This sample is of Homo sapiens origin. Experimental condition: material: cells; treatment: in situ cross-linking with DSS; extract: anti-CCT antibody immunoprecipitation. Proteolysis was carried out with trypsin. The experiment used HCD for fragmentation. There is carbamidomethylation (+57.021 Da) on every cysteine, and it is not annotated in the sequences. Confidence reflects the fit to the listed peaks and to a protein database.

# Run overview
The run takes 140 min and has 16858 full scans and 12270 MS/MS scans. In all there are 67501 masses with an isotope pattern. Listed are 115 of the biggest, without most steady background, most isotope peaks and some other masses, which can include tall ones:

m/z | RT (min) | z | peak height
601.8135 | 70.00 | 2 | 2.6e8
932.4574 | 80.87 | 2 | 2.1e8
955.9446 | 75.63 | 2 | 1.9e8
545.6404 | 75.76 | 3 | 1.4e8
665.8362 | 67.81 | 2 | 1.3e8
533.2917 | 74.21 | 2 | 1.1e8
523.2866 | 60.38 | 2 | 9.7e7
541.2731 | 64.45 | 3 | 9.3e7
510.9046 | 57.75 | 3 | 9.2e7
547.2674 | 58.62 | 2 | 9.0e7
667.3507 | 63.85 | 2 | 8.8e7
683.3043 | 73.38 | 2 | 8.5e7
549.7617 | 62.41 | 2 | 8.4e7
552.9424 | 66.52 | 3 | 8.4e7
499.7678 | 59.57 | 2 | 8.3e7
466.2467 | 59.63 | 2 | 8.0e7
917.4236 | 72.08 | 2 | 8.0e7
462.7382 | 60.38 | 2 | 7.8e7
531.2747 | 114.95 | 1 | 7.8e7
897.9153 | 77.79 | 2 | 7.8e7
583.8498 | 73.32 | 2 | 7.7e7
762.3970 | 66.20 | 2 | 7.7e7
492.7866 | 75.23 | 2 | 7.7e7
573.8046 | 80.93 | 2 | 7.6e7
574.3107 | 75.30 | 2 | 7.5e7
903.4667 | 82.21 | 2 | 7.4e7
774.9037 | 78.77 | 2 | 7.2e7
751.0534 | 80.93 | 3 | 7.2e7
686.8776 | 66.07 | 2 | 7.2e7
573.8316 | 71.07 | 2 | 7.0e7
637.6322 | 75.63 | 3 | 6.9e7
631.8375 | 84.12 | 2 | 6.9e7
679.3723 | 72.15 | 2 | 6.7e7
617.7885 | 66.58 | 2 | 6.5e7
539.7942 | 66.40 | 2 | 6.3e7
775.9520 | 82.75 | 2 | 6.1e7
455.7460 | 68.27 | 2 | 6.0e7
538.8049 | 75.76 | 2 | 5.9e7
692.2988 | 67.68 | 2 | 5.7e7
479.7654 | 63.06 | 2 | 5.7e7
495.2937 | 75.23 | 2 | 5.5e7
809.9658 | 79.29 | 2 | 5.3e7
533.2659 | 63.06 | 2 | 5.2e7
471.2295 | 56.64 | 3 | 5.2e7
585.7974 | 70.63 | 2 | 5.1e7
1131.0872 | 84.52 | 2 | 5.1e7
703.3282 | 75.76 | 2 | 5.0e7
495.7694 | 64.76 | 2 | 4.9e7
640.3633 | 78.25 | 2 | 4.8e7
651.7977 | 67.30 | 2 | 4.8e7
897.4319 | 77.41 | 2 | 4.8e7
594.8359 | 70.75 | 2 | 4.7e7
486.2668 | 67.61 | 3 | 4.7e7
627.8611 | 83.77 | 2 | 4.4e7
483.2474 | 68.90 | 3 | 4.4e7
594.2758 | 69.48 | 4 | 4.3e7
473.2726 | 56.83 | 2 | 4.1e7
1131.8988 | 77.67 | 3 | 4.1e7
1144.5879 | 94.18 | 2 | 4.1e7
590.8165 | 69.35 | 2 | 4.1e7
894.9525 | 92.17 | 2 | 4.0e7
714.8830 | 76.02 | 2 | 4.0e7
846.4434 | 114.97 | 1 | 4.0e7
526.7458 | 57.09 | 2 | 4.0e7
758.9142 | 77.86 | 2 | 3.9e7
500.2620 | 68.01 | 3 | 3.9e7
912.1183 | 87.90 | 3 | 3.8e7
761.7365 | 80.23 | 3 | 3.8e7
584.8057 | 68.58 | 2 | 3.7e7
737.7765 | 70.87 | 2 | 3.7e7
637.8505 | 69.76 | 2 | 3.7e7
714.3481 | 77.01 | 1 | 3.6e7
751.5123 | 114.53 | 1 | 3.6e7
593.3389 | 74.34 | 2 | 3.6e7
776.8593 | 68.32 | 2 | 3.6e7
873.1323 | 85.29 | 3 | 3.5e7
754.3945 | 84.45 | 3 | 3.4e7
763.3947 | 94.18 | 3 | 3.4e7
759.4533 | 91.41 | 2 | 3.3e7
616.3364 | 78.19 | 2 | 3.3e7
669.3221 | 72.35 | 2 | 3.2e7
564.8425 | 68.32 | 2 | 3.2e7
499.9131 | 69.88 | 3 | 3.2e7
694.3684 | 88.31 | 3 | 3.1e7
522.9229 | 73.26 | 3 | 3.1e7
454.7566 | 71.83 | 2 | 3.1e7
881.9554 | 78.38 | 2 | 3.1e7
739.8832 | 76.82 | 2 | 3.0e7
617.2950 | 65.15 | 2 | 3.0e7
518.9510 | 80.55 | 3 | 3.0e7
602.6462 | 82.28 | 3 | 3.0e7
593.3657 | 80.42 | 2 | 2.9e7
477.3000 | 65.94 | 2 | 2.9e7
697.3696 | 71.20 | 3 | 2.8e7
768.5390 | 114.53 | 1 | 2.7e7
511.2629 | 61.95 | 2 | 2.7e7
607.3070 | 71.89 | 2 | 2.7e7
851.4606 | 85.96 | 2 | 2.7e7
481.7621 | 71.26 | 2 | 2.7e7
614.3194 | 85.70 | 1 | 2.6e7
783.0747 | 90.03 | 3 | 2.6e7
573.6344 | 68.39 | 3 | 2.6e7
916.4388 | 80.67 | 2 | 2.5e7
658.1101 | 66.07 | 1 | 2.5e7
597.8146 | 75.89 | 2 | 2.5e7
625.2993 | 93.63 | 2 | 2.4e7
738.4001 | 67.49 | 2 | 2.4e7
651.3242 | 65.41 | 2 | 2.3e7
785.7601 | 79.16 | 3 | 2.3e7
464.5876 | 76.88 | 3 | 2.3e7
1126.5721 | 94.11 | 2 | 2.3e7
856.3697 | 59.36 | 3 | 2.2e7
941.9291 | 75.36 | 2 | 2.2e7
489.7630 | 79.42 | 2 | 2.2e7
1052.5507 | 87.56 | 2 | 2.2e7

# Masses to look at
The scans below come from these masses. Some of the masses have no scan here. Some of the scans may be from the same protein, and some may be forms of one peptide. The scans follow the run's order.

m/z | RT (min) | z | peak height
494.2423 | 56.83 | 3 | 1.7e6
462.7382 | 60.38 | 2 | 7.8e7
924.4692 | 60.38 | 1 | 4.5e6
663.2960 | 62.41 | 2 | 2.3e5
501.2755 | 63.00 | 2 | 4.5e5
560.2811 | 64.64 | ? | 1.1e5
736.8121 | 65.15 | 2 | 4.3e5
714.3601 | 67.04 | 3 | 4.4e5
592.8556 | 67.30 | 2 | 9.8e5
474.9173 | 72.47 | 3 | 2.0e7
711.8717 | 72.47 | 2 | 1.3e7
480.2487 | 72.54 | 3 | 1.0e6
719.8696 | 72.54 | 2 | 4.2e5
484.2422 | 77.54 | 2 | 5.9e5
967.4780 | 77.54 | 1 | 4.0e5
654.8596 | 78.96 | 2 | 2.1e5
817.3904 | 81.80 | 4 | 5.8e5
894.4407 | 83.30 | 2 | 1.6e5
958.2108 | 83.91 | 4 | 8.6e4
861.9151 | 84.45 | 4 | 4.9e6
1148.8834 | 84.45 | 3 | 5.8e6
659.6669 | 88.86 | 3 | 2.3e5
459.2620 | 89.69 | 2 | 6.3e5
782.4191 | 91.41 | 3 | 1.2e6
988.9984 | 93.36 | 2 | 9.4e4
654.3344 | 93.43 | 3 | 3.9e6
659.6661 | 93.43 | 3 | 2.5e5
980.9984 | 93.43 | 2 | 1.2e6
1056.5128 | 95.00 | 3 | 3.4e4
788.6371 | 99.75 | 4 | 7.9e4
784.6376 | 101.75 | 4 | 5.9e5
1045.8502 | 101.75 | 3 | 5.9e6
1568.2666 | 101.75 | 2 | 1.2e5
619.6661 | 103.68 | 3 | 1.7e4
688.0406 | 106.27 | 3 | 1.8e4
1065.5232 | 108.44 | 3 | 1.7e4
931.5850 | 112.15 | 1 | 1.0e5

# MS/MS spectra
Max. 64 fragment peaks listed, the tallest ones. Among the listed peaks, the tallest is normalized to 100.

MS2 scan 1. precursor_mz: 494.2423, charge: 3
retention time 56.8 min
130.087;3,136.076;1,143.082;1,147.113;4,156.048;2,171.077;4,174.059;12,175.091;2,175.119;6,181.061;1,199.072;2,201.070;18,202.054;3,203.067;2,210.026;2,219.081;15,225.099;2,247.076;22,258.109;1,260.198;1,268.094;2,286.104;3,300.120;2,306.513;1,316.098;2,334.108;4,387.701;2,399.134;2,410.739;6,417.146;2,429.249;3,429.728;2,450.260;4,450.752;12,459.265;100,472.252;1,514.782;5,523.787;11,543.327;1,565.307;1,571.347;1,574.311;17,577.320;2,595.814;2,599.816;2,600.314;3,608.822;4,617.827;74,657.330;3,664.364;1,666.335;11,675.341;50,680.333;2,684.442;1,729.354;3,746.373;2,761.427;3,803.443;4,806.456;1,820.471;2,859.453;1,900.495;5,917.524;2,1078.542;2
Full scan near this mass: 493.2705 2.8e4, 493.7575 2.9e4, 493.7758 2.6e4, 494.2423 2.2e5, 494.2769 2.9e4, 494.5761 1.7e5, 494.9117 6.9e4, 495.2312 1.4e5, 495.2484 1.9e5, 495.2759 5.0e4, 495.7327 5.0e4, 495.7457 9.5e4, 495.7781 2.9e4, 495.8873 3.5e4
Identified fragments: none made
Putative IDs: no peptide assigned

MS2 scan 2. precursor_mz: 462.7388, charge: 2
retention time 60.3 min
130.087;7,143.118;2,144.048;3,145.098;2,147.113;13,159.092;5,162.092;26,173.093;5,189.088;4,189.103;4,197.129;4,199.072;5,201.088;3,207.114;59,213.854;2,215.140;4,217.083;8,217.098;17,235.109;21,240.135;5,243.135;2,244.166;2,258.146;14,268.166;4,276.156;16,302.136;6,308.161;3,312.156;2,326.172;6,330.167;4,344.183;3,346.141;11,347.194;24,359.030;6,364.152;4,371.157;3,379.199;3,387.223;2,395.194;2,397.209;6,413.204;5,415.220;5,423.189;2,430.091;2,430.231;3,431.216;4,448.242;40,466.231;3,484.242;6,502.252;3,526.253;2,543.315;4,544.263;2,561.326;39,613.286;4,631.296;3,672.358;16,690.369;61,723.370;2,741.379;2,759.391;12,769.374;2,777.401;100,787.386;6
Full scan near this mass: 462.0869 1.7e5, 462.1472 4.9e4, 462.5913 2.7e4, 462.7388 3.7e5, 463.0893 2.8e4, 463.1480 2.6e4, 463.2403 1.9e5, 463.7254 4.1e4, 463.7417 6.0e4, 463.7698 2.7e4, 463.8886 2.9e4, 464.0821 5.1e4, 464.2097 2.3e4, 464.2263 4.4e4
Identified fragments: 147.113 y1 | 276.156 y2 | 347.194 y3 | 448.242 y4 | 561.326 y5 | 690.369 y6 | 777.401 y7 | 235.109 b2 | 364.152 b3 | 130.087 y1-NH3 | 258.146 y2-H2O | 330.167 y3-NH3 | 430.231 y4-H2O | 431.216 y4-NH3 | 543.315 y5-H2O | 672.358 y6-H2O | 759.391 y7-H2O | 217.098 b2-H2O | 346.141 b3-H2O | 207.114 a2 | 145.098 internal-TA-CO | 173.093 internal-TA | 189.088 internal-SE-CO | 197.129 internal-LT-H2O | 199.072 internal-SE-H2O | 201.088 internal-AE | 215.140 internal-LT | 217.083 internal-SE | 243.135 internal-EL | 302.136 internal-TAE | 326.172 internal-ELT-H2O | 344.183 internal-ELT | 415.220 internal-ELTA
Putative IDs:
1. FSELTAEK: very strong
Protein: T-complex protein 1 subunit epsilon (CCT5, P48643)

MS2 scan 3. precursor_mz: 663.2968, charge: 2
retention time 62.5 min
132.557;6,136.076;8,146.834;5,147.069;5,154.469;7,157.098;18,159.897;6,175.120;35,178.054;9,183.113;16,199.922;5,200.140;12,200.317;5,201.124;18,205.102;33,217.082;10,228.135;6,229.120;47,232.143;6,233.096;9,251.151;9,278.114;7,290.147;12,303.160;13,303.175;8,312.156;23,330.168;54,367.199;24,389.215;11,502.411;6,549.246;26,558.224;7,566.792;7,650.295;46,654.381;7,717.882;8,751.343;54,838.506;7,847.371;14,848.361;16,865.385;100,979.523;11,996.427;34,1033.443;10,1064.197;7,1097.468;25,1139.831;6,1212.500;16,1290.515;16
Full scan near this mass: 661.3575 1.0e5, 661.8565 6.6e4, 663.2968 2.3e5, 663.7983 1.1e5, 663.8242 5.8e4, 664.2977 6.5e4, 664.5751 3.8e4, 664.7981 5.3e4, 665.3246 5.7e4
Identified fragments: 175.120 y1 | 290.147 y2 | 389.215 y3 | 549.246 y4 | 650.295 y5 | 751.343 y6 | 865.385 y7 | 996.427 y8 | 1097.468 y9 | 1212.500 y10 | 229.120 b2 | 330.168 b3 | 847.371 y7-H2O | 848.361 y7-NH3 | 312.156 b3-H2O | 558.224 b5-NH3 | 201.124 a2 | 205.102 internal-TM-CO | 217.082 internal-DT | 233.096 internal-TM
Putative IDs:
1. LDTMNTTCVDR: very strong
Protein: Nuclear cap-binding protein subunit 1 (NCBP1, Q09161)

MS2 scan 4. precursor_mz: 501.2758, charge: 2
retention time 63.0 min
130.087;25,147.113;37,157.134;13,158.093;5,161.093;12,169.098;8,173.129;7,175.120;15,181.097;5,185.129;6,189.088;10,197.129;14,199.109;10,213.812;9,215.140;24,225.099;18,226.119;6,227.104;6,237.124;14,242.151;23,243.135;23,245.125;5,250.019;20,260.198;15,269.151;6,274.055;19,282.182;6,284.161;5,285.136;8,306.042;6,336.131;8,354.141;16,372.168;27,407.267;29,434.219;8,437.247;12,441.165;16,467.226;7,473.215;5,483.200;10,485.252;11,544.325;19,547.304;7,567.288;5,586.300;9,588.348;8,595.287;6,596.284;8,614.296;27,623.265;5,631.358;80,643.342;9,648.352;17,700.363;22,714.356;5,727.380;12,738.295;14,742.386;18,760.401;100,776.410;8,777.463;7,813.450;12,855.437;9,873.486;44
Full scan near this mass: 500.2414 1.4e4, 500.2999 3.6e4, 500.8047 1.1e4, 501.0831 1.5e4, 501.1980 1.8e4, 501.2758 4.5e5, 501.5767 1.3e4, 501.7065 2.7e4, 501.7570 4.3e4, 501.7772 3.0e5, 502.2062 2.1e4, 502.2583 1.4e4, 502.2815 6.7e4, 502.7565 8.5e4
Identified fragments: 147.113 y1 | 260.198 y2 | 407.267 y3 | 544.325 y4 | 631.358 y5 | 760.401 y6 | 873.486 y7 | 437.247 y7++ | 242.151 b3 | 595.287 b6 | 855.437 b8 | 130.087 y1-NH3 | 742.386 y6-H2O | 567.288 a6 | 157.134 internal-AL-CO | 185.129 internal-AL | 215.140 internal-LE-CO | 225.099 internal-SH | 243.135 internal-LE | 285.136 internal-HF | 336.131 internal-ESH-H2O | 354.141 internal-ESH | 372.168 internal-SHF | 467.226 internal-LESH | 485.252 internal-SHFL
Putative IDs:
1. GALESHFLK: very strong
Protein: POU domain, class 3, transcription factor 2 (POU3F2, P20265) (or a close relative)

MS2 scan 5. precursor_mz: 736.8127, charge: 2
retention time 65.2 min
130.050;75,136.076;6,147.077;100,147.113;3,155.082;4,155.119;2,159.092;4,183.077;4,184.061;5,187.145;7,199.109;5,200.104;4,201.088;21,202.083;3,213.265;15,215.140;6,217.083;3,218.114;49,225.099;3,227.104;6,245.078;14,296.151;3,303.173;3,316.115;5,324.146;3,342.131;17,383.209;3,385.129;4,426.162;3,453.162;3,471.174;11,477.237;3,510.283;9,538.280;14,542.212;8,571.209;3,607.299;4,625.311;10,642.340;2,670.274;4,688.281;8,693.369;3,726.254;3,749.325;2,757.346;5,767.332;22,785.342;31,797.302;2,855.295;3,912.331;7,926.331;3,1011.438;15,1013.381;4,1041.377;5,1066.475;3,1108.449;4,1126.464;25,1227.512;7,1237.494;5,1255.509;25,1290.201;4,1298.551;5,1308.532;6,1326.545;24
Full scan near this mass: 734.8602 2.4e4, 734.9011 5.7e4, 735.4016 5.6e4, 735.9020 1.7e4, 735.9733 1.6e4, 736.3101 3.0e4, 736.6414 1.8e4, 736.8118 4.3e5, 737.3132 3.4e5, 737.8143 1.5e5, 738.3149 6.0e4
Identified fragments: 147.077 y1 | 218.114 y2 | 688.281 y6 | 215.140 b2 | 538.280 b4 | 625.311 b5 | 785.342 b6 | 1011.438 b8 | 1126.464 b9 | 1255.509 b10 | 1326.545 b11 | 130.050 y1-NH3 | 200.104 y2-H2O | 201.088 y2-NH3 | 670.274 y6-H2O | 383.209 b3-H2O | 607.299 b5-H2O | 767.332 b6-H2O | 1108.449 b9-H2O | 1237.494 b10-H2O | 1308.532 b11-H2O | 187.145 a2 | 510.283 a4 | 757.346 a6 | 1227.512 a10 | 1298.551 a11 | 199.109 internal-PE-CO | 217.083 internal-ED-CO | 225.099 internal-HS | 227.104 internal-PE | 245.078 internal-ED | 296.151 internal-WH-CO | 316.115 internal-DEA | 324.146 internal-WH | 342.131 internal-PED | 385.129 internal-HSC | 471.174 internal-PEDE | 542.212 internal-PEDEA | 571.209 internal-WHSC | 159.092 immonium W
Putative IDs:
1. LTWHSCPEDEAQ: very strong
Protein: Chromobox protein homolog 3 (CBX3, Q13185)

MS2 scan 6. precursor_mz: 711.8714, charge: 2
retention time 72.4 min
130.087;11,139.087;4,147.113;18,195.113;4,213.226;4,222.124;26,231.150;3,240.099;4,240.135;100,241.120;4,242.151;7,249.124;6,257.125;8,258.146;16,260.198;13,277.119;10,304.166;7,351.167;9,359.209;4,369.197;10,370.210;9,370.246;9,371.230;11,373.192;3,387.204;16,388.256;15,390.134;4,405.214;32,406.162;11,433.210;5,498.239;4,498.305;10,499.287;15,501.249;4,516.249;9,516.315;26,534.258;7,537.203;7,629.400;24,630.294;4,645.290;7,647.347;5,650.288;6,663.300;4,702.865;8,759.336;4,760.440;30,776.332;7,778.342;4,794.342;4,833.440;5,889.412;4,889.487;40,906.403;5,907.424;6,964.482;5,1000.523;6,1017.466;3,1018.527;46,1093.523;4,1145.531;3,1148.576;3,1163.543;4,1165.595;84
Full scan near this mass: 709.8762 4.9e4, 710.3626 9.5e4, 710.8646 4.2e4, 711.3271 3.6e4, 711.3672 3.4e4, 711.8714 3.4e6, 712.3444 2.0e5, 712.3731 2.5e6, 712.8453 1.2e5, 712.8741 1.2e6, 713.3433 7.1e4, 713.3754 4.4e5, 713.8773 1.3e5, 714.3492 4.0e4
Identified fragments: 147.113 y1 | 260.198 y2 | 388.256 y3 | 516.315 y4 | 629.400 y5 | 760.440 y6 | 889.487 y7 | 1018.527 y8 | 1165.595 y9 | 647.347 y10++ | 258.146 b2 | 405.214 b3 | 534.258 b4 | 663.300 b5 | 794.342 b6 | 907.424 b7 | 1163.543 b9 | 130.087 y1-NH3 | 370.246 y3-H2O | 371.230 y3-NH3 | 498.305 y4-H2O | 499.287 y4-NH3 | 1000.523 y8-H2O | 501.249 y8-NH3++ | 1148.576 y9-NH3 | 240.135 b2-H2O | 241.120 b2-NH3 | 387.204 b3-H2O | 516.249 b4-H2O | 645.290 b5-H2O | 776.332 b6-H2O | 889.412 b7-H2O | 1017.466 b8-H2O | 1145.531 b9-H2O | 702.865 parent-H2O++ | 242.151 internal-IQ | 249.124 internal-FE-CO | 257.125 internal-QQ | 277.119 internal-FE | 370.210 internal-IQQ | 373.192 internal-MIQ | 390.134 internal-EEM | 406.162 internal-FEE | 537.203 internal-FEEM
Putative IDs:
1. EKFEEMIQQIK: very strong
Protein: T-complex protein 1 subunit epsilon (CCT5, P48643)

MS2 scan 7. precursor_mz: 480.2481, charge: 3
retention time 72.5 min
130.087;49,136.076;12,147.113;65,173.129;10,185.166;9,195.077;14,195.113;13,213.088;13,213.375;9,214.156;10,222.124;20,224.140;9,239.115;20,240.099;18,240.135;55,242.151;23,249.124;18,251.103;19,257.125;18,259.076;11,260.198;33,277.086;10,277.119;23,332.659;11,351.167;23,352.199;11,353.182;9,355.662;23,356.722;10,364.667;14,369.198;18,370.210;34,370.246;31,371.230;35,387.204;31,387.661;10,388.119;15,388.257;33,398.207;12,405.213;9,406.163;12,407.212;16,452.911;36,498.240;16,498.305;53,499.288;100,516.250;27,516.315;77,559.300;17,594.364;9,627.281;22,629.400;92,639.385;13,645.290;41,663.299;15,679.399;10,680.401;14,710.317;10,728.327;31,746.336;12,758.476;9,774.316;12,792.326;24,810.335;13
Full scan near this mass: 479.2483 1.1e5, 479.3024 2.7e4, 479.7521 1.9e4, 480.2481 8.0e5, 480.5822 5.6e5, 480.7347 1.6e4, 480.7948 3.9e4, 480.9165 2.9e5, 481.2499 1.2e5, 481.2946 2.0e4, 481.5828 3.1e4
Compared with scan 6, this peptide measures about 15.99 Da heavier. Shared peaks include scan 6's b3, b5, y1, y2, y3, y4 and y5. Shifted by that mass: that scan's b6 to 810.335.
Identified fragments: 147.113 y1 | 260.198 y2 | 388.257 y3 | 516.315 y4 | 629.400 y5 | 405.213 b3 | 663.299 b5 | 810.335 b6 | 130.087 y1-NH3 | 370.246 y3-H2O | 371.230 y3-NH3 | 498.305 y4-H2O | 499.288 y4-NH3 | 240.135 b2-H2O | 387.204 b3-H2O | 516.250 b4-H2O | 645.290 b5-H2O | 746.336 b6-CH4SO | 792.326 b6-H2O | 214.156 internal-IQ-CO | 242.151 internal-IQ | 249.124 internal-FE-CO | 257.125 internal-QQ | 259.076 internal-EM[+15.9949]-H2O | 277.086 internal-EM[+15.9949] | 277.119 internal-FE | 370.210 internal-IQQ | 406.163 internal-FEE
Putative IDs:
1. EKFEEM[+15.9949]IQQIK: very strong
Protein: T-complex protein 1 subunit epsilon (CCT5, P48643)

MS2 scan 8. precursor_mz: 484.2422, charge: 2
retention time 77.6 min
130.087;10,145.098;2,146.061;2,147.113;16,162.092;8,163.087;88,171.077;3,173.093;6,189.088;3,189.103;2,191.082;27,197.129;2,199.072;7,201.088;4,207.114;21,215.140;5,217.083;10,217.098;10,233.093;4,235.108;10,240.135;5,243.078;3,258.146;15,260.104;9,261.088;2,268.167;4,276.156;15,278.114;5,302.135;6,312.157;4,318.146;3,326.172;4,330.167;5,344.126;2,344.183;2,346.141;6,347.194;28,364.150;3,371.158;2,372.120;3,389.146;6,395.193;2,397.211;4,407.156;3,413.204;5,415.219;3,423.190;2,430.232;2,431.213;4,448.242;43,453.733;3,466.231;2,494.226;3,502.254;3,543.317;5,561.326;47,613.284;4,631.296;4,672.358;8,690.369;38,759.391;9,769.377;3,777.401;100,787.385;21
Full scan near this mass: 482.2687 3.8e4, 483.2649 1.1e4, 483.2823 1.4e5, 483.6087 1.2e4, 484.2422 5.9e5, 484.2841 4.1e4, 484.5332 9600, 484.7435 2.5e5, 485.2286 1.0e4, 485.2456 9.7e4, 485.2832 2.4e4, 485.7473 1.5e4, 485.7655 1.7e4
Compared with scan 2, the neutral mass is about 43.01 Da heavier. Recurring here: that scan's y1, y2, y3, y4, y5, y6 and y7. Shifted by that mass: that scan's b2 to 278.114, b3 to 407.156.
Identified fragments: 147.113 y1 | 276.156 y2 | 347.194 y3 | 448.242 y4 | 561.326 y5 | 690.369 y6 | 777.401 y7 | 191.082 b1 | 278.114 b2 | 407.156 b3 | 130.087 y1-NH3 | 258.146 y2-H2O | 330.167 y3-NH3 | 430.232 y4-H2O | 431.213 y4-NH3 | 543.317 y5-H2O | 672.358 y6-H2O | 759.391 y7-H2O | 260.104 b2-H2O | 389.146 b3-H2O | 163.087 a1 | 145.098 internal-TA-CO | 173.093 internal-TA | 189.088 internal-SE-CO | 197.129 internal-LT-H2O | 199.072 internal-SE-H2O | 201.088 internal-AE | 215.140 internal-LT | 217.083 internal-SE | 302.135 internal-TAE | 326.172 internal-ELT-H2O | 344.183 internal-ELT | 415.219 internal-ELTA
Putative IDs:
1. [+43.0058]-FSELTAEK: strong
Protein: T-complex protein 1 subunit epsilon (CCT5, P48643)

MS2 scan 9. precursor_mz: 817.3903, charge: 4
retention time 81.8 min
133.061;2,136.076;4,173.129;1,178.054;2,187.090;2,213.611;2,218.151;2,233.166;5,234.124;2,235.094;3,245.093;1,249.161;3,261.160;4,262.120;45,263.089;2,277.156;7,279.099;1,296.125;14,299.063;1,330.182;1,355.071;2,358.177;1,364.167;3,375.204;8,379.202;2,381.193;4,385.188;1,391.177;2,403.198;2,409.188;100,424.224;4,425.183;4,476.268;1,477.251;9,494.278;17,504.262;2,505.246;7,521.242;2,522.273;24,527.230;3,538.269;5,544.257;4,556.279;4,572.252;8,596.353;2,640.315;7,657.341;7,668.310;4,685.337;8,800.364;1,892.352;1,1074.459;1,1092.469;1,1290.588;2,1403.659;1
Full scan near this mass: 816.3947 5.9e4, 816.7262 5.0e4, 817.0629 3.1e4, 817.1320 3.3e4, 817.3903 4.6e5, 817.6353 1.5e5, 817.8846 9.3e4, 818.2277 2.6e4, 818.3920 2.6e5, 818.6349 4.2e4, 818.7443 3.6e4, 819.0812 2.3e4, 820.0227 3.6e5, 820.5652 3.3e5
Identified fragments: 218.151 y2 | 596.353 y5 | 358.177 y9+++ | 1290.588 y11 | 1403.659 y12 | 263.089 b2 | 892.352 b8 | 1092.469 b10 | 1074.459 b10-H2O | 235.094 a2
Putative IDs:
1. MMVDKDGDVTVTNDGATILSMM[+15.9949]DVDHQIAK: weak
2. MMVDKDGDVTVTNDGATILSM[+15.9949]MDVDHQIAK: weak
Same sequence; the site is what is uncertain.
Protein: T-complex protein 1 subunit epsilon (CCT5, P48643)

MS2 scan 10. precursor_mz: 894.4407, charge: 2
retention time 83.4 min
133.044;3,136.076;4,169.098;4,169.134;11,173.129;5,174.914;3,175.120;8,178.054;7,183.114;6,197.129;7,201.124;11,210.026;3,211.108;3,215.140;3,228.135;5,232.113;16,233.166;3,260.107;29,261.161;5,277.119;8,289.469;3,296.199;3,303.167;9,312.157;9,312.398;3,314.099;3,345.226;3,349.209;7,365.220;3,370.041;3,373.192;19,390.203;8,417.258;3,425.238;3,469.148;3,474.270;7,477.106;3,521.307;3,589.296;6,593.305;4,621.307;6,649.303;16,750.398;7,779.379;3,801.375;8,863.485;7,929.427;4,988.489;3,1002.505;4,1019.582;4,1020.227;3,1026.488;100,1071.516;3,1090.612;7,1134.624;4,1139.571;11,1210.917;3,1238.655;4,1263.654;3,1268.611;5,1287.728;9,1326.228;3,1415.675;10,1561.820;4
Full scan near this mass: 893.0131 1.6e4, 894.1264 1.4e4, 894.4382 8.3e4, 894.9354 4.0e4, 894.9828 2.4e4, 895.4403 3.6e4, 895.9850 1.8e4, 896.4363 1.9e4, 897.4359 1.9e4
Identified fragments: 175.120 y1 | 345.226 y3 | 474.270 y4 | 589.296 y5 | 801.375 y7 | 929.427 y9 | 1026.488 y10 | 1139.571 y11 | 1268.611 y12 | 1415.675 y13 | 260.107 b2 | 373.192 b3 | 649.303 b5 | 133.044 a1 | 232.113 a2 | 621.307 a5 | 169.098 internal-AP | 233.166 internal-IF-CO | 261.161 internal-IF | 277.119 internal-FE | 390.203 internal-IFE
Putative IDs:
1. CVIFEIPGAPDDEAVR: very strong
Protein: Splicing factor 45 (RBM17, Q96I25)

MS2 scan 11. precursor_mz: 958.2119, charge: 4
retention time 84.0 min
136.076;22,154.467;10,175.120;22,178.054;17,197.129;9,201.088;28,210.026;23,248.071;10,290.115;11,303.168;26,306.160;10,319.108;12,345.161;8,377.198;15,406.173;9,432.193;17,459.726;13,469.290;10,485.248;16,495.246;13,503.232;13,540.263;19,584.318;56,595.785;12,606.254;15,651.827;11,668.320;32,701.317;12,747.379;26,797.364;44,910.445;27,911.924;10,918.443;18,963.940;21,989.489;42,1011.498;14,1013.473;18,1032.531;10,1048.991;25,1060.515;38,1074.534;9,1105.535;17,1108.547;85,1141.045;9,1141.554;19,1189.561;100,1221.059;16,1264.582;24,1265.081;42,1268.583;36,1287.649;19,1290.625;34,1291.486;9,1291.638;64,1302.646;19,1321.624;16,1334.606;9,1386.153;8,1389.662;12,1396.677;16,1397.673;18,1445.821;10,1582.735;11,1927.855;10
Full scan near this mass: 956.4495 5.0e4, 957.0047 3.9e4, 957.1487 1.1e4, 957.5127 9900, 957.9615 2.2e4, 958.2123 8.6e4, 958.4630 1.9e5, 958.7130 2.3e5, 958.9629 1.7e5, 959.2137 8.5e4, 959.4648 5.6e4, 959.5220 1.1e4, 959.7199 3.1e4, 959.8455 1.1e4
Identified fragments: 175.120 y1 | 306.160 y2 | 377.198 y3 | 540.263 y4 | 668.320 y5 | 797.364 y6 | 910.445 y7 | 1011.498 y8 | 1108.547 y9 | 1268.583 y10 | 1396.677 y11 | 1582.735 y13 | 963.940 y16++ | 1013.473 y17++ | 1048.991 y18++ | 1105.535 y19++ | 1141.045 y20++ | 1221.059 y21++ | 1264.582 y22++ | 485.248 b4 | 584.318 b5 | 747.379 b6 | 918.443 b9 | 459.726 b9++ | 989.489 b10 | 495.246 b10++ | 1060.515 b11 | 1189.561 b12 | 1302.646 b13 | 651.827 b13++ | 1389.662 b14 | 1032.531 a11 | 201.088 internal-AE | 248.071 internal-SC | 319.108 internal-SCA | 345.161 internal-CAL | 432.193 internal-ISCA | 469.290 internal-NRVV | 136.076 immonium Y | 1141.554 y20++ isotope | 1265.081 y22++ isotope | 1397.673 y11 isotope
Putative IDs:
1. DNRVVYGGGAAEISCALAVSQEADKCPTLEQYAMR: very strong
Protein: T-complex protein 1 subunit epsilon (CCT5, P48643)

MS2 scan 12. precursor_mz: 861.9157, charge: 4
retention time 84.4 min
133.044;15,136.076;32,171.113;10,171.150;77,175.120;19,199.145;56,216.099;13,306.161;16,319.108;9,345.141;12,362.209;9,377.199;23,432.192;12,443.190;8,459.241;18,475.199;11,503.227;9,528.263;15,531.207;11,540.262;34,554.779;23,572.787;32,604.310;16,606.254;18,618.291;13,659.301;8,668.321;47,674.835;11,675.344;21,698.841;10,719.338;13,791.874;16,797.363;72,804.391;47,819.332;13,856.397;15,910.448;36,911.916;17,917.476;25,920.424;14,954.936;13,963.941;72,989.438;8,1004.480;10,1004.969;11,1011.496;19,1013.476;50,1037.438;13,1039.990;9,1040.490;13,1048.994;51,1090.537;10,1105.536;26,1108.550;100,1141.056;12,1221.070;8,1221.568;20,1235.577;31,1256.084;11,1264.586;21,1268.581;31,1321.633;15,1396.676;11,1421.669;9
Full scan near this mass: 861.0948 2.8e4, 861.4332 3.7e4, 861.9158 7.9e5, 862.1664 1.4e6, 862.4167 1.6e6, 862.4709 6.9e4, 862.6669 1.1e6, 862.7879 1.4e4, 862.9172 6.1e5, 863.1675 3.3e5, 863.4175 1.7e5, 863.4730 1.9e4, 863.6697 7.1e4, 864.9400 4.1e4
Compared with scan 11, the neutral mass is about 385.18 Da lighter. Recurring here: that scan's y11, y16++, y17++, y18++, y19++, y20++, y21++ and y22++. Shifted by that mass: scan 11's b10 to 604.310 (b7 here), b11 to 675.344 (b8 here), b12 to 804.391 (b9 here), b13 to 917.476 (b10 here).
Identified fragments: 175.120 y1 | 306.161 y2 | 377.199 y3 | 540.262 y4 | 668.321 y5 | 797.363 y6 | 910.448 y7 | 1011.496 y8 | 1108.550 y9 | 554.779 y9++ | 1268.581 y10 | 1396.676 y11 | 698.841 y11++ | 791.874 y13++ | 856.397 y14++ | 920.424 y15++ | 963.941 y16++ | 1013.476 y17++ | 1048.994 y18++ | 1105.536 y19++ | 1141.056 y20++ | 1221.070 y21++ | 1264.586 y22++ | 199.145 b2 | 362.209 b3 | 604.310 b7 | 675.344 b8 | 804.391 b9 | 917.476 b10 | 1235.577 b13 | 1090.537 y9-H2O | 911.916 y15-NH3++ | 954.936 y16-H2O++ | 1004.969 y17-NH3++ | 1039.990 y18-H2O++ | 1040.490 y18-NH3++ | 1256.084 y22-NH3++ | 171.150 a2 | 171.113 internal-AV | 216.099 internal-SQ | 319.108 internal-SCA | 345.141 internal-SQE | 432.192 internal-ISCA | 475.199 internal-ADKC | 133.044 immonium C(cam) | 136.076 immonium Y | 1221.568 y21++ isotope
Putative IDs:
1. VVYGGGAAEISCALAVSQEADKCPTLEQYAMR: very strong
Protein: T-complex protein 1 subunit epsilon (CCT5, P48643)

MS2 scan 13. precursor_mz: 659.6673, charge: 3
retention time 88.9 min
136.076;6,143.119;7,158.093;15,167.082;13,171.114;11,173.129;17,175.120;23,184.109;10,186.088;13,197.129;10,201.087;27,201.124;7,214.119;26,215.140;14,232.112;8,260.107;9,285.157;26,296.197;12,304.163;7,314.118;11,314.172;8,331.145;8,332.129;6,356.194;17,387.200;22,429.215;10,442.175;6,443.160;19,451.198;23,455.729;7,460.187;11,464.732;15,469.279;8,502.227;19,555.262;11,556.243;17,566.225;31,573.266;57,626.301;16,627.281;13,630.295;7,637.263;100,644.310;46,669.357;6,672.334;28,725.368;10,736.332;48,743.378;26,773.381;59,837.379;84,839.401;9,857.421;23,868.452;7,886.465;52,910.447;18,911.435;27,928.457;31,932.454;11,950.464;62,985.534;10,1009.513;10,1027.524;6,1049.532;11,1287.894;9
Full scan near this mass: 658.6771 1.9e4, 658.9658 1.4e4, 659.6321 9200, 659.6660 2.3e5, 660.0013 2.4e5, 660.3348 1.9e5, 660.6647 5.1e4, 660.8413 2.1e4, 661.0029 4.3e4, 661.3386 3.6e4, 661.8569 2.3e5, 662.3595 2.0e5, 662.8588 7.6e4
Identified fragments: 175.120 y1 | 304.163 y2 | 451.198 y3 | 566.225 y4 | 637.263 y5 | 736.332 y6 | 837.379 y7 | 950.464 y8 | 1049.532 y9 | 260.107 b2 | 331.145 b3 | 460.187 b4 | 573.266 b5 | 644.310 b6 | 743.378 b7 | 857.421 b8 | 928.457 b9 | 1027.524 b10 | 158.093 y1-NH3 | 387.200 y3-CH4SO | 502.227 y4-CH4SO | 672.334 y6-CH4SO | 773.381 y7-CH4SO | 886.465 y8-CH4SO | 932.454 y8-H2O | 985.534 y9-CH4SO | 314.118 b3-NH3 | 442.175 b4-H2O | 443.160 b4-NH3 | 555.262 b5-H2O | 556.243 b5-NH3 | 626.301 b6-H2O | 627.281 b6-NH3 | 725.368 b7-H2O | 910.447 b9-H2O | 911.435 b9-NH3 | 1009.513 b10-H2O | 232.112 a2 | 143.119 internal-AV-CO | 171.114 internal-AV | 173.129 internal-TV-CO | 186.088 internal-NA | 197.129 internal-LT-H2O | 201.087 internal-AE | 201.124 internal-TV | 214.119 internal-VN | 215.140 internal-LT | 285.157 internal-AVN | 314.172 internal-AEI | 332.129 internal-MAE | 356.194 internal-AVNA
Putative IDs:
1. QMAEIAVNAVLTVADM[+15.9949]ER: very strong
Protein: T-complex protein 1 subunit epsilon (CCT5, P48643)

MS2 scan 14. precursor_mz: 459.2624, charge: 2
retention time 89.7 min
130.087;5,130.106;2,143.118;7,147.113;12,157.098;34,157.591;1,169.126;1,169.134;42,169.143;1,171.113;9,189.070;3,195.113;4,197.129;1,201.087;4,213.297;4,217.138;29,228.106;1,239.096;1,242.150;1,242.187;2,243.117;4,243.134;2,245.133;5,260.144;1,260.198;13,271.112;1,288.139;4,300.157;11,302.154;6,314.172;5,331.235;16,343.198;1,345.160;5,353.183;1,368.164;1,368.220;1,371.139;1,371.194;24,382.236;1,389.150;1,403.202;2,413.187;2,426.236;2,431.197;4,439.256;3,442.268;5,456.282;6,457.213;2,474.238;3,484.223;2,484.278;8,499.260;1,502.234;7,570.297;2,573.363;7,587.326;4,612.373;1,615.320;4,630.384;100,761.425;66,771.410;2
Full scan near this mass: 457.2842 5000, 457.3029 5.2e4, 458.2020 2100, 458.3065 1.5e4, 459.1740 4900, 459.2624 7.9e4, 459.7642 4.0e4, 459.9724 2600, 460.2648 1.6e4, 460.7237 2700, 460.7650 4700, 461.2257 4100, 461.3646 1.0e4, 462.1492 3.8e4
Identified fragments: 147.113 y1 | 260.198 y2 | 331.235 y3 | 573.363 y5 | 630.384 y6 | 761.425 y7 | 157.098 b1 | 288.139 b2 | 345.160 b3 | 771.410 b7 | 130.087 y1-NH3 | 242.187 y2-H2O | 442.268 y4-H2O | 612.373 y6-H2O | 260.144 a2 | 143.118 internal-GL-CO | 171.113 internal-GL | 189.070 internal-MG | 201.087 internal-EA | 243.134 internal-LE | 300.157 internal-GLE | 302.154 internal-MGL | 314.172 internal-LEA | 371.194 internal-GLEA | 431.197 internal-MGLE
Putative IDs:
1. [+43.0058]-LMGLEALK: strong
Protein: T-complex protein 1 subunit epsilon (CCT5, P48643)

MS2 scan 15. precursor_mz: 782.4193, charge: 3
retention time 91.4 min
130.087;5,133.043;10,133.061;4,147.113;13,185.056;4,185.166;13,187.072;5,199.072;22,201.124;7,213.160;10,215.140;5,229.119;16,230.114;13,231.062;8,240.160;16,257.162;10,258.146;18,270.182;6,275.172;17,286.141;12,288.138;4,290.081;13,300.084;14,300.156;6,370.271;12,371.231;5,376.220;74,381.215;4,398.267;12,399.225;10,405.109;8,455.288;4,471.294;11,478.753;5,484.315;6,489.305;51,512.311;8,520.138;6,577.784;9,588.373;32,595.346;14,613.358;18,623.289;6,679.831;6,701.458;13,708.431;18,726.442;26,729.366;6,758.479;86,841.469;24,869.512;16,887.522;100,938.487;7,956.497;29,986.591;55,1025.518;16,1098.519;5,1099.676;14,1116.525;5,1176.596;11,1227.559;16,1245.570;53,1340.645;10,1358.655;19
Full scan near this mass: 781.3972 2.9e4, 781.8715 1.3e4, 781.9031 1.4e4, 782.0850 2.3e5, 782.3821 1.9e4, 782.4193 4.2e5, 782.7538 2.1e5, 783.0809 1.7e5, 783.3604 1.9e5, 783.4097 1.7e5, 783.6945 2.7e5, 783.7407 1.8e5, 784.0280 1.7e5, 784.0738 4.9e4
Identified fragments: 147.113 y1 | 381.215 y3 | 229.119 b2 | 512.311 b5 | 613.358 b6 | 726.442 b7 | 130.087 y1-NH3 | 623.289 y5-NH3 | 595.346 b6-H2O | 708.431 b7-H2O | 201.124 a2 | 484.315 a5 | 133.043 immonium C(cam)
Putative IDs:
1. DLIVATIAVKYTQSNSVCYAK isolated at M+1: moderate
Protein: Bifunctional purine biosynthesis protein ATIC (ATIC, P31939), if the peptide is right

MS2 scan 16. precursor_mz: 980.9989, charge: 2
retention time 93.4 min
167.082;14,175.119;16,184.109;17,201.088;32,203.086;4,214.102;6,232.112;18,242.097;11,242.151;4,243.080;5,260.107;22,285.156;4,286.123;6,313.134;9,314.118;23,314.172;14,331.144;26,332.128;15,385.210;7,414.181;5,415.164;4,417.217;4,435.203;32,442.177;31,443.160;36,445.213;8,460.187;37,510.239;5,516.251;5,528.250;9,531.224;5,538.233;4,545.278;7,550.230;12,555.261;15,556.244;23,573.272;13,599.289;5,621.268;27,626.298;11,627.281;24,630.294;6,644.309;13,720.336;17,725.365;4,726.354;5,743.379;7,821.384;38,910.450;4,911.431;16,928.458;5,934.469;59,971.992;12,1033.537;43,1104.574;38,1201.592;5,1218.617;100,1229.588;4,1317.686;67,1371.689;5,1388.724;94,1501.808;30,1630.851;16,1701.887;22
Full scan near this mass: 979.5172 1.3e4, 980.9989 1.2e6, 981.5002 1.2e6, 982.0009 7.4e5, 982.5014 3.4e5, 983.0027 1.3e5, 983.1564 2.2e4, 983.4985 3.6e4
Relative to scan 13, the neutral mass is about 16.00 Da lighter. Shared peaks include that scan's b2, b3, b4, b5, b6, b7, b9 and y1. Moved by the same mass: scan 13's y3 to 435.203, y4 to 550.230, y5 to 621.268, y6 to 720.336, y7 to 821.384.
Identified fragments: 175.119 y1 | 435.203 y3 | 550.230 y4 | 621.268 y5 | 720.336 y6 | 821.384 y7 | 934.469 y8 | 1033.537 y9 | 1104.574 y10 | 1218.617 y11 | 1317.686 y12 | 1388.724 y13 | 1501.808 y14 | 1630.851 y15 | 1701.887 y16 | 260.107 b2 | 331.144 b3 | 460.187 b4 | 573.272 b5 | 644.309 b6 | 743.379 b7 | 928.458 b9 | 1201.592 y11-NH3 | 1371.689 y13-NH3 | 242.097 b2-H2O | 243.080 b2-NH3 | 313.134 b3-H2O | 314.118 b3-NH3 | 442.177 b4-H2O | 443.160 b4-NH3 | 555.261 b5-H2O | 556.244 b5-NH3 | 626.298 b6-H2O | 627.281 b6-NH3 | 725.365 b7-H2O | 726.354 b7-NH3 | 910.450 b9-H2O | 911.431 b9-NH3 | 232.112 a2 | 545.278 a5 | 971.992 parent-H2O++ | 201.088 internal-AE | 203.086 internal-MA | 285.156 internal-AVN | 314.172 internal-AEI | 332.128 internal-MAE | 385.210 internal-AEIA | 445.213 internal-MAEI
Putative IDs:
1. QMAEIAVNAVLTVADMER: very strong
Protein: T-complex protein 1 subunit epsilon (CCT5, P48643)

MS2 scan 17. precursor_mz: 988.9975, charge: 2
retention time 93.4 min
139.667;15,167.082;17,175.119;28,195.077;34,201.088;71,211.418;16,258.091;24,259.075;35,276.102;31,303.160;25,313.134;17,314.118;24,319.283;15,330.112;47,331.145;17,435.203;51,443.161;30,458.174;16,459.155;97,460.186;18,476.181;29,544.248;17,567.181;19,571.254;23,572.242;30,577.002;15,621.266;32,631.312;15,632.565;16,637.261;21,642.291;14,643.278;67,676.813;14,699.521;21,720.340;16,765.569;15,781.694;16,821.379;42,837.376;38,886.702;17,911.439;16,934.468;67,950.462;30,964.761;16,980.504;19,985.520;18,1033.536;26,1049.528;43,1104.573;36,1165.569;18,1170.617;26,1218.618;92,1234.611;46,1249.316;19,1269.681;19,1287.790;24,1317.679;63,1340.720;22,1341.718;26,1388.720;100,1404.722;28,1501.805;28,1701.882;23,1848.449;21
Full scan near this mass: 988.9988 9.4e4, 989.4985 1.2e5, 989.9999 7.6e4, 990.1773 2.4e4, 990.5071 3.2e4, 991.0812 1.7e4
Relative to scan 16, this peptide measures about 16.00 Da heavier. The peaks in common include that scan's y8, y9, y10, y11, y12, y13, y14 and y16. Moved by the same mass: that scan's b2 to 276.102, b4 to 476.181.
Identified fragments: 175.119 y1 | 435.203 y3 | 621.266 y5 | 720.340 y6 | 821.379 y7 | 934.468 y8 | 1033.536 y9 | 1104.573 y10 | 1218.618 y11 | 1317.679 y12 | 1388.720 y13 | 1501.805 y14 | 1701.882 y16 | 276.102 b2 | 476.181 b4 | 258.091 b2-H2O | 259.075 b2-NH3 | 330.112 b3-NH3 | 458.174 b4-H2O | 459.155 b4-NH3 | 571.254 b5-H2O | 572.242 b5-NH3 | 642.291 b6-H2O | 643.278 b6-NH3 | 201.088 internal-AE
Putative IDs:
1. QM[+15.9949]AEIAVNAVLTVADMER: very strong
Protein: T-complex protein 1 subunit epsilon (CCT5, P48643)

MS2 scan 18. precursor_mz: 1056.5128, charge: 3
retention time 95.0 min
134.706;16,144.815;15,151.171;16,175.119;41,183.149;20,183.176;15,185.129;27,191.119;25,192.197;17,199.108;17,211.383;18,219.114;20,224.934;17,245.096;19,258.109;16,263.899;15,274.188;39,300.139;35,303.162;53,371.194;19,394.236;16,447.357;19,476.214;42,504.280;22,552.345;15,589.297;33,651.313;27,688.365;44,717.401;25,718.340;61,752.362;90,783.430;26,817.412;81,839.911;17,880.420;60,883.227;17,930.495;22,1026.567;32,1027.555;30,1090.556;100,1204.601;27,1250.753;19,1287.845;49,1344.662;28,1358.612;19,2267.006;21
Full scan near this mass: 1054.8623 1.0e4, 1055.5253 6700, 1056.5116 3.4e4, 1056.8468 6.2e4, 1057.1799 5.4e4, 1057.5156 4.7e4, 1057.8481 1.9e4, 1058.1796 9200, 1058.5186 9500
Identified fragments: 175.119 y1 | 274.188 y2 | 504.280 y4 | 651.313 y5 | 752.362 y6 | 880.420 y7 | 1090.556 y9 | 1204.601 y10 | 219.114 b2 | 476.214 b5 | 589.297 b6 | 718.340 b7 | 817.412 b8 | 930.495 b9 | 1027.555 b10 | 688.365 y6-CH4SO | 1344.662 y12-CH4SO | 191.119 a2 | 185.129 internal-AL | 258.109 internal-ADA | 300.139 internal-PMA | 371.194 internal-ADAL
Putative IDs:
1. AFADALEVIPMALSENSGM[+15.9949]NPIQTM[+15.9949]TEVR: moderate
2. AFADALEVIPM[+15.9949]ALSENSGMNPIQTM[+15.9949]TEVR: very weak
Same sequence; the site is what is uncertain.
Protein: T-complex protein 1 subunit epsilon (CCT5, P48643)

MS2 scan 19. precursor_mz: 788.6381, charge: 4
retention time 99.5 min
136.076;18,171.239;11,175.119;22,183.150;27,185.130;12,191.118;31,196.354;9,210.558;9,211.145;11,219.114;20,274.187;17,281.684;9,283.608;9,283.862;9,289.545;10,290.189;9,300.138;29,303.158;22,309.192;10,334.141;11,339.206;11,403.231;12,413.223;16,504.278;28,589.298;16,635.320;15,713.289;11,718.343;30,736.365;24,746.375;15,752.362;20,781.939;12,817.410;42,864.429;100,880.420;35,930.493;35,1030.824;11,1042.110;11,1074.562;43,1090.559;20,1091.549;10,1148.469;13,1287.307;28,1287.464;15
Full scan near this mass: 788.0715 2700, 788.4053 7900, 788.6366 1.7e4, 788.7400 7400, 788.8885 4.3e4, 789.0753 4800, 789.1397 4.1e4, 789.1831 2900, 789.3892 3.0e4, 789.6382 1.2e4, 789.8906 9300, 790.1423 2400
Identified fragments: 175.119 y1 | 274.187 y2 | 403.231 y3 | 504.278 y4 | 635.320 y5 | 736.365 y6 | 864.429 y7 | 1074.562 y9 | 219.114 b2 | 589.298 b6 | 718.343 b7 | 817.410 b8 | 930.493 b9 | 191.118 a2 | 183.150 internal-IP-CO | 185.130 internal-AL | 211.145 internal-IP | 300.138 internal-PMA | 334.141 internal-FAD | 339.206 internal-PIQ | 413.223 internal-IPMA
Putative IDs:
1. AFADALEVIPMALSENSGM[+15.9949]NPIQTMTEVR: weak
2. AFADALEVIPM[+15.9949]ALSENSGMNPIQTMTEVR: weak
Same sequence; the site is what is uncertain.
Protein: T-complex protein 1 subunit epsilon (CCT5, P48643)

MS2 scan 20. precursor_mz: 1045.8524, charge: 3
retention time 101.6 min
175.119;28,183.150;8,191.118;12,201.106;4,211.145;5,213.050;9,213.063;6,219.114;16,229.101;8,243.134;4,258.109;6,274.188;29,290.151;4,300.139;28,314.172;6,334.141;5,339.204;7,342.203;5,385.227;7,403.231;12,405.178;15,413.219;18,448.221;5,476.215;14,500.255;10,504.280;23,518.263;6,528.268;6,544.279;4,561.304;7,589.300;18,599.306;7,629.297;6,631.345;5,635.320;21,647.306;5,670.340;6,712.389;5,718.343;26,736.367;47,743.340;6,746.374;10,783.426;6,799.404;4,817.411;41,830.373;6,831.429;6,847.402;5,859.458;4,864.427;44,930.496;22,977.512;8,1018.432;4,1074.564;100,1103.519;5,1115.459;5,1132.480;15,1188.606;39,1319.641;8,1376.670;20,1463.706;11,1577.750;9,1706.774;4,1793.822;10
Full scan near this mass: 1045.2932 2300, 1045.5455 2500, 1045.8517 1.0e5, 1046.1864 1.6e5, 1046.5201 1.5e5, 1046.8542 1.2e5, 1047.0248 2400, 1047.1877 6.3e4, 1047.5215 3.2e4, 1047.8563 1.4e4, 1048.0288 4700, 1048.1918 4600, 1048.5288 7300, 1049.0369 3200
Identified fragments: 175.119 y1 | 274.188 y2 | 403.231 y3 | 504.280 y4 | 635.320 y5 | 736.367 y6 | 864.427 y7 | 977.512 y8 | 1074.564 y9 | 1188.606 y10 | 1319.641 y11 | 1376.670 y12 | 1463.706 y13 | 1577.750 y14 | 1706.774 y15 | 1793.822 y16 | 1103.519 y20++ | 219.114 b2 | 290.151 b3 | 405.178 b4 | 476.215 b5 | 589.300 b6 | 718.343 b7 | 817.411 b8 | 930.496 b9 | 847.402 y7-NH3 | 799.404 b8-H2O | 191.118 a2 | 448.221 a5 | 561.304 a6 | 183.150 internal-IP-CO | 201.106 internal-PM-CO | 211.145 internal-IP | 229.101 internal-PM | 243.134 internal-LE | 258.109 internal-ADA | 300.139 internal-PMA | 314.172 internal-ALE | 334.141 internal-FAD | 339.204 internal-PIQ | 342.203 internal-LEV | 500.255 internal-PMALS | 629.297 internal-PMALSE
Putative IDs:
1. AFADALEVIPMALSENSGMNPIQTMTEVR: very strong
Protein: T-complex protein 1 subunit epsilon (CCT5, P48643)

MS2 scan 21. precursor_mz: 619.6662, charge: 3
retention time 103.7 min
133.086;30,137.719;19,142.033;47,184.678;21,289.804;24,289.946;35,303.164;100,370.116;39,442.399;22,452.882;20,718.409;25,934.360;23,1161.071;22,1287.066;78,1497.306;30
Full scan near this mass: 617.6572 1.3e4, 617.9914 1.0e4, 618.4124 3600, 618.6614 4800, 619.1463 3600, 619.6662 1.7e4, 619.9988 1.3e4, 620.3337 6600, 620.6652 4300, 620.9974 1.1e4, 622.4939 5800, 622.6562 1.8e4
Identified fragments: none made
Putative IDs: unknown

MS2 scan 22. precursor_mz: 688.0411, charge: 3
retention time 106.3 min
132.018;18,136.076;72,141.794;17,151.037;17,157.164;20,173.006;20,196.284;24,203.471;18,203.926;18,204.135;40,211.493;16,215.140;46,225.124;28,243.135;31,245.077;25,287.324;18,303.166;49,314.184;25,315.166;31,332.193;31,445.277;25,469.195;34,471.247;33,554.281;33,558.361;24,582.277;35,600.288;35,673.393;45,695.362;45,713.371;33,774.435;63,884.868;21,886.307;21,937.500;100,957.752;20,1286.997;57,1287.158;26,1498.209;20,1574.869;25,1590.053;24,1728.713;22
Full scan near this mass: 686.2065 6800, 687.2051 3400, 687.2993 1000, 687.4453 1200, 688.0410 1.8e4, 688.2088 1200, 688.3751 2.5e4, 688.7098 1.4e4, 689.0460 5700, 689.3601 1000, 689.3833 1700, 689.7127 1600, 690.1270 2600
Identified fragments: 204.135 y2 | 332.193 y3 | 445.277 y4 | 558.361 y5 | 673.393 y6 | 774.435 y7 | 937.500 y8 | 243.135 b2 | 600.288 b5 | 713.371 b6 | 314.184 y3-H2O | 315.166 y3-NH3 | 225.124 b2-H2O | 469.195 b4-H2O | 582.277 b5-H2O | 695.362 b6-H2O | 215.140 a2 | 245.077 internal-ED | 471.247 internal-LEDL | 136.076 immonium Y
Putative IDs:
1. ELEDLIIEAVYTDIIQGK: very strong
Protein: COP9 signalosome complex subunit 7b (COPS7B, Q9H9Q2)

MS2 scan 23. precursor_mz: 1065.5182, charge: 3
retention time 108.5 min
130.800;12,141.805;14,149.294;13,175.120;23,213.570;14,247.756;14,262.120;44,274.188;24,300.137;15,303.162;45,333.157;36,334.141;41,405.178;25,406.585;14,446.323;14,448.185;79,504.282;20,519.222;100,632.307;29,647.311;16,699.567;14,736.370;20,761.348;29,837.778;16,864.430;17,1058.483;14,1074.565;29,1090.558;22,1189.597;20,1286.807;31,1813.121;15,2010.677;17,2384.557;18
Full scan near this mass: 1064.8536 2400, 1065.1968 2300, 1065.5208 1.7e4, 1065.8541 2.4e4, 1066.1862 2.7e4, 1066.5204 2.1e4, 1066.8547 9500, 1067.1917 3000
Identified fragments: 175.120 y1 | 274.188 y2 | 504.282 y4 | 736.370 y6 | 864.430 y7 | 1074.565 y9 | 262.120 b2 | 333.157 b3 | 448.185 b4 | 519.222 b5 | 632.307 b6 | 761.348 b7 | 300.137 internal-PMA | 334.141 internal-FAD | 405.178 internal-FADA
Putative IDs:
1. [+43.0058]-AFADALEVIPMALSENSGM[+15.9949]NPIQTMTEVR: very weak
2. [+43.0058]-AFADALEVIPM[+15.9949]ALSENSGMNPIQTMTEVR: very weak
Same sequence; the site is what is uncertain.
Protein: T-complex protein 1 subunit epsilon (CCT5, P48643), if the peptide is right

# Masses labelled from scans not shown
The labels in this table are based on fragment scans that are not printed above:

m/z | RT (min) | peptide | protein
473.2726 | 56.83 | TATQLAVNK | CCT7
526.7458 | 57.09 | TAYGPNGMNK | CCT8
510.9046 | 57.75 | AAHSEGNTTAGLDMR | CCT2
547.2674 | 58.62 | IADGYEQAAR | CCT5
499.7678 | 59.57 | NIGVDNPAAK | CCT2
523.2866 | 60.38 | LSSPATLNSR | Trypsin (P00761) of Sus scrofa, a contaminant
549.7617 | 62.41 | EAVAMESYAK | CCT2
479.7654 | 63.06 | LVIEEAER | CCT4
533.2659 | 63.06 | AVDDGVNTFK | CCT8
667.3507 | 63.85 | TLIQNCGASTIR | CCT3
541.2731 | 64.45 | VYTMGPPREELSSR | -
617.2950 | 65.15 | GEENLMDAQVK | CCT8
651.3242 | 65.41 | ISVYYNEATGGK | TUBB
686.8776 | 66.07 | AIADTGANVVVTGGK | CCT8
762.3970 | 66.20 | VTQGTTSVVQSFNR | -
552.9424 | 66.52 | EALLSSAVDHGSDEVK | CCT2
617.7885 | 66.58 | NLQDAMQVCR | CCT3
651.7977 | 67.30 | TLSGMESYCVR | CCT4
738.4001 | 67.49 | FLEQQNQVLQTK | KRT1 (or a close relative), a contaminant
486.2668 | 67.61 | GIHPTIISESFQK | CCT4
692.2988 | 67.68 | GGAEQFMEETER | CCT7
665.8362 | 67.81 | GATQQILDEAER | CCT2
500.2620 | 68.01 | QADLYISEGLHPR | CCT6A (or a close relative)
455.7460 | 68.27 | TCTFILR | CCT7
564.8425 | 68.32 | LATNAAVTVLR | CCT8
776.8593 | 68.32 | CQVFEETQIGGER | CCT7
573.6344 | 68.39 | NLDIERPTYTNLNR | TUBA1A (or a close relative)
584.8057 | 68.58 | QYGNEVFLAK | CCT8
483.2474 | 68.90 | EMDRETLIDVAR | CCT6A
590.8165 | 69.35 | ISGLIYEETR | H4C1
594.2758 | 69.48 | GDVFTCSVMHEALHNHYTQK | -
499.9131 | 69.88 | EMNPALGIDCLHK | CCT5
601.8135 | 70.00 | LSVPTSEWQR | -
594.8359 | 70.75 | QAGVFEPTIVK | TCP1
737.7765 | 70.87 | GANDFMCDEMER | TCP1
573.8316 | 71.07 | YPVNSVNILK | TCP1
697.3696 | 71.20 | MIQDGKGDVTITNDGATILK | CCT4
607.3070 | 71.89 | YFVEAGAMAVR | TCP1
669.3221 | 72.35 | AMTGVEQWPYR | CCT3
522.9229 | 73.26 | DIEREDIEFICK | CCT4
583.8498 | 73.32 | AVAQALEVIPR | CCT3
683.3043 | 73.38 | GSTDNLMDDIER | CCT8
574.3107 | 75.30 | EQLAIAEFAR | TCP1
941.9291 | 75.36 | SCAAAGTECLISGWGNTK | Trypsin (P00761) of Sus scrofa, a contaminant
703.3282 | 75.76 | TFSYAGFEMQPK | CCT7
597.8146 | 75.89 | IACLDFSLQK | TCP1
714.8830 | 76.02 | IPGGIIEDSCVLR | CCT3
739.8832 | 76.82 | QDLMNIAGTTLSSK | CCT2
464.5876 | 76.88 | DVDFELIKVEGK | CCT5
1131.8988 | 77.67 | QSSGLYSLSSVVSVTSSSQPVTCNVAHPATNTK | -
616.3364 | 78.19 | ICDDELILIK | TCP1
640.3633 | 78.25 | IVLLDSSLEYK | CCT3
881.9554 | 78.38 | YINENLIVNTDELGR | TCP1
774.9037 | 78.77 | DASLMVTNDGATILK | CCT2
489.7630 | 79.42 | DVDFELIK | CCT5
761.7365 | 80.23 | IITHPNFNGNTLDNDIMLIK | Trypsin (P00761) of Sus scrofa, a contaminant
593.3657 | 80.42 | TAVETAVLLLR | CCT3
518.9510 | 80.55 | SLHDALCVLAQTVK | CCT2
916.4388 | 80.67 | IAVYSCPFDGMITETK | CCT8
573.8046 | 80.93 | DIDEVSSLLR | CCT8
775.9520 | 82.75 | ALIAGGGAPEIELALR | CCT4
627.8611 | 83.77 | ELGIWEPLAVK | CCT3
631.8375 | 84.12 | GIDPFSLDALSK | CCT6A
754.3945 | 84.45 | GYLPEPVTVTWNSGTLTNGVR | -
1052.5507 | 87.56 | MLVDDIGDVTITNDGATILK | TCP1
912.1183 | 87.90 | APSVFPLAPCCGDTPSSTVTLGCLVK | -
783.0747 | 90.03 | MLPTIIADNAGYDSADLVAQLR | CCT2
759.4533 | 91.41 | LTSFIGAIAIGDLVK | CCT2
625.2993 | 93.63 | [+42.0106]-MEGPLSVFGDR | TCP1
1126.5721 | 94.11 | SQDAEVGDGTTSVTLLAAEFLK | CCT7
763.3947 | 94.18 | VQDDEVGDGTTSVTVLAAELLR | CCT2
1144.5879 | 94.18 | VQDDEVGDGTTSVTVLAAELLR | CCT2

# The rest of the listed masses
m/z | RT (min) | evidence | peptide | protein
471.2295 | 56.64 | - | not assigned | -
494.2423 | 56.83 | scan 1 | not assigned | -
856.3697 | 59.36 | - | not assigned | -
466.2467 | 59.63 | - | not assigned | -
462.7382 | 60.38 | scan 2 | FSELTAEK | CCT5
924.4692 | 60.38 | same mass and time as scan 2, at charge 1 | FSELTAEK | CCT5
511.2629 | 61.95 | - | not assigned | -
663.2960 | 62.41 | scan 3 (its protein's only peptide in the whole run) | LDTMNTTCVDR | NCBP1 (rests on one peptide)
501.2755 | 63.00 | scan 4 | GALESHFLK | POU3F2 (or a close relative)
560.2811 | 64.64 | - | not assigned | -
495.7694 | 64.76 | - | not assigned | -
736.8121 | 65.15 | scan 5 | LTWHSCPEDEAQ | CBX3
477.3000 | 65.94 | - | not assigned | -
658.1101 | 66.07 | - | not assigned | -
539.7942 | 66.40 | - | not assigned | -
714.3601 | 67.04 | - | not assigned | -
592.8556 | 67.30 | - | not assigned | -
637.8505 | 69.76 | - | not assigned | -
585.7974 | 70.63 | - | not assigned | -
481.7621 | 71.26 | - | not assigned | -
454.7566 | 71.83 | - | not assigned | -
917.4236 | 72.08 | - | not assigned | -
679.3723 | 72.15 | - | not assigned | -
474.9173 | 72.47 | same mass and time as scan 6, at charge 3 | EKFEEMIQQIK | CCT5
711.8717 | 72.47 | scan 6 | EKFEEMIQQIK | CCT5
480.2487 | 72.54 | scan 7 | EKFEEM[+15.9949]IQQIK | CCT5
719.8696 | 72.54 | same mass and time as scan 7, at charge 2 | EKFEEM[+15.9949]IQQIK | CCT5
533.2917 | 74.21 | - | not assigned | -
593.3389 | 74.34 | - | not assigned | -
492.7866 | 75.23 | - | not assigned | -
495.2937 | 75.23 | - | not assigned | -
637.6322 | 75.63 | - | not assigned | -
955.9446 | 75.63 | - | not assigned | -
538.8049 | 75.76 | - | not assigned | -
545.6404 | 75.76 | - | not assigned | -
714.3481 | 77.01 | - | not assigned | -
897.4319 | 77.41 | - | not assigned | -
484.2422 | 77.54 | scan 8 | [+43.0058]-FSELTAEK | CCT5
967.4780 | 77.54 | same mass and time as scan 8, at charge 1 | [+43.0058]-FSELTAEK | CCT5
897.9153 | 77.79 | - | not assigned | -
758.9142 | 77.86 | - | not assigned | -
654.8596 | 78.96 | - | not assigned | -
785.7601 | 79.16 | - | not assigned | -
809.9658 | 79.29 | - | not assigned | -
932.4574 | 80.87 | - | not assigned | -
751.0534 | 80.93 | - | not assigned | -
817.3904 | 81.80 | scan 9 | MMVDKDGDVTVTNDGATILSMM[+15.9949]DVDHQIAK (site uncertain) | CCT5
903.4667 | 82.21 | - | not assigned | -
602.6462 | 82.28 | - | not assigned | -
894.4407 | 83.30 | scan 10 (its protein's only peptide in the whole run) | CVIFEIPGAPDDEAVR | RBM17 (rests on one peptide)
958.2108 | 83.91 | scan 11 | DNRVVYGGGAAEISCALAVSQEADKCPTLEQYAMR | CCT5
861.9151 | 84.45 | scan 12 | VVYGGGAAEISCALAVSQEADKCPTLEQYAMR | CCT5
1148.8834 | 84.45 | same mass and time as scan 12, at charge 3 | VVYGGGAAEISCALAVSQEADKCPTLEQYAMR | CCT5
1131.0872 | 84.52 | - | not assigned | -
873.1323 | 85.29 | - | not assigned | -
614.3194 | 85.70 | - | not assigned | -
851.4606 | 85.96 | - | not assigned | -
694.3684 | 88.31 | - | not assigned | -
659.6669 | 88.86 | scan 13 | QMAEIAVNAVLTVADM[+15.9949]ER | CCT5
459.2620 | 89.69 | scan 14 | [+43.0058]-LMGLEALK | CCT5
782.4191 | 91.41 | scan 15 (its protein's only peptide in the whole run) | DLIVATIAVKYTQSNSVCYAK isolated at M+1 (uncertain) | ATIC, if the peptide is right (rests on one peptide)
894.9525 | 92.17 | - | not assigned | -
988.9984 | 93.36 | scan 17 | QM[+15.9949]AEIAVNAVLTVADMER | CCT5
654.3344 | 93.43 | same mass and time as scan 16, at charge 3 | QMAEIAVNAVLTVADMER | CCT5
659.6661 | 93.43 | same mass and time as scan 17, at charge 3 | QM[+15.9949]AEIAVNAVLTVADMER | CCT5
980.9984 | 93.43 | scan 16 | QMAEIAVNAVLTVADMER | CCT5
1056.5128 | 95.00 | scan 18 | AFADALEVIPMALSENSGM[+15.9949]NPIQTM[+15.9949]TEVR (site uncertain) | CCT5
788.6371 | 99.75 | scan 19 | AFADALEVIPMALSENSGM[+15.9949]NPIQTMTEVR (site uncertain) | CCT5
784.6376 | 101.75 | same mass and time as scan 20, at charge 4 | AFADALEVIPMALSENSGMNPIQTMTEVR | CCT5
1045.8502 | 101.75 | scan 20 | AFADALEVIPMALSENSGMNPIQTMTEVR | CCT5
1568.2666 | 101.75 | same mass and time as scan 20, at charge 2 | AFADALEVIPMALSENSGMNPIQTMTEVR | CCT5
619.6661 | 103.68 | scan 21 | not assigned | -
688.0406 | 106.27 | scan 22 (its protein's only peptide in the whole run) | ELEDLIIEAVYTDIIQGK | COPS7B (rests on one peptide)
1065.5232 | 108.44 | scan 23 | [+43.0058]-AFADALEVIPMALSENSGM[+15.9949]NPIQTMTEVR (only a guess) | CCT5, if the peptide is right
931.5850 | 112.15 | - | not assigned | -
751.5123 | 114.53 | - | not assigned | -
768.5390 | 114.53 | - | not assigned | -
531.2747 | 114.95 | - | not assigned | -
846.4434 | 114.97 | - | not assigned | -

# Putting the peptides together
- Scans 2, 6, 7, 8, 9, 11, 12, 13, 14, 16, 17, 18, 19 and 20: 8 peptides of T-complex protein 1 subunit epsilon (CCT5, P48643). These scans cover residues 28-35, 60-89, 184-201, 283-293, 345-352 and 415-478 of its 541 residues. Scan 23 may belong here too.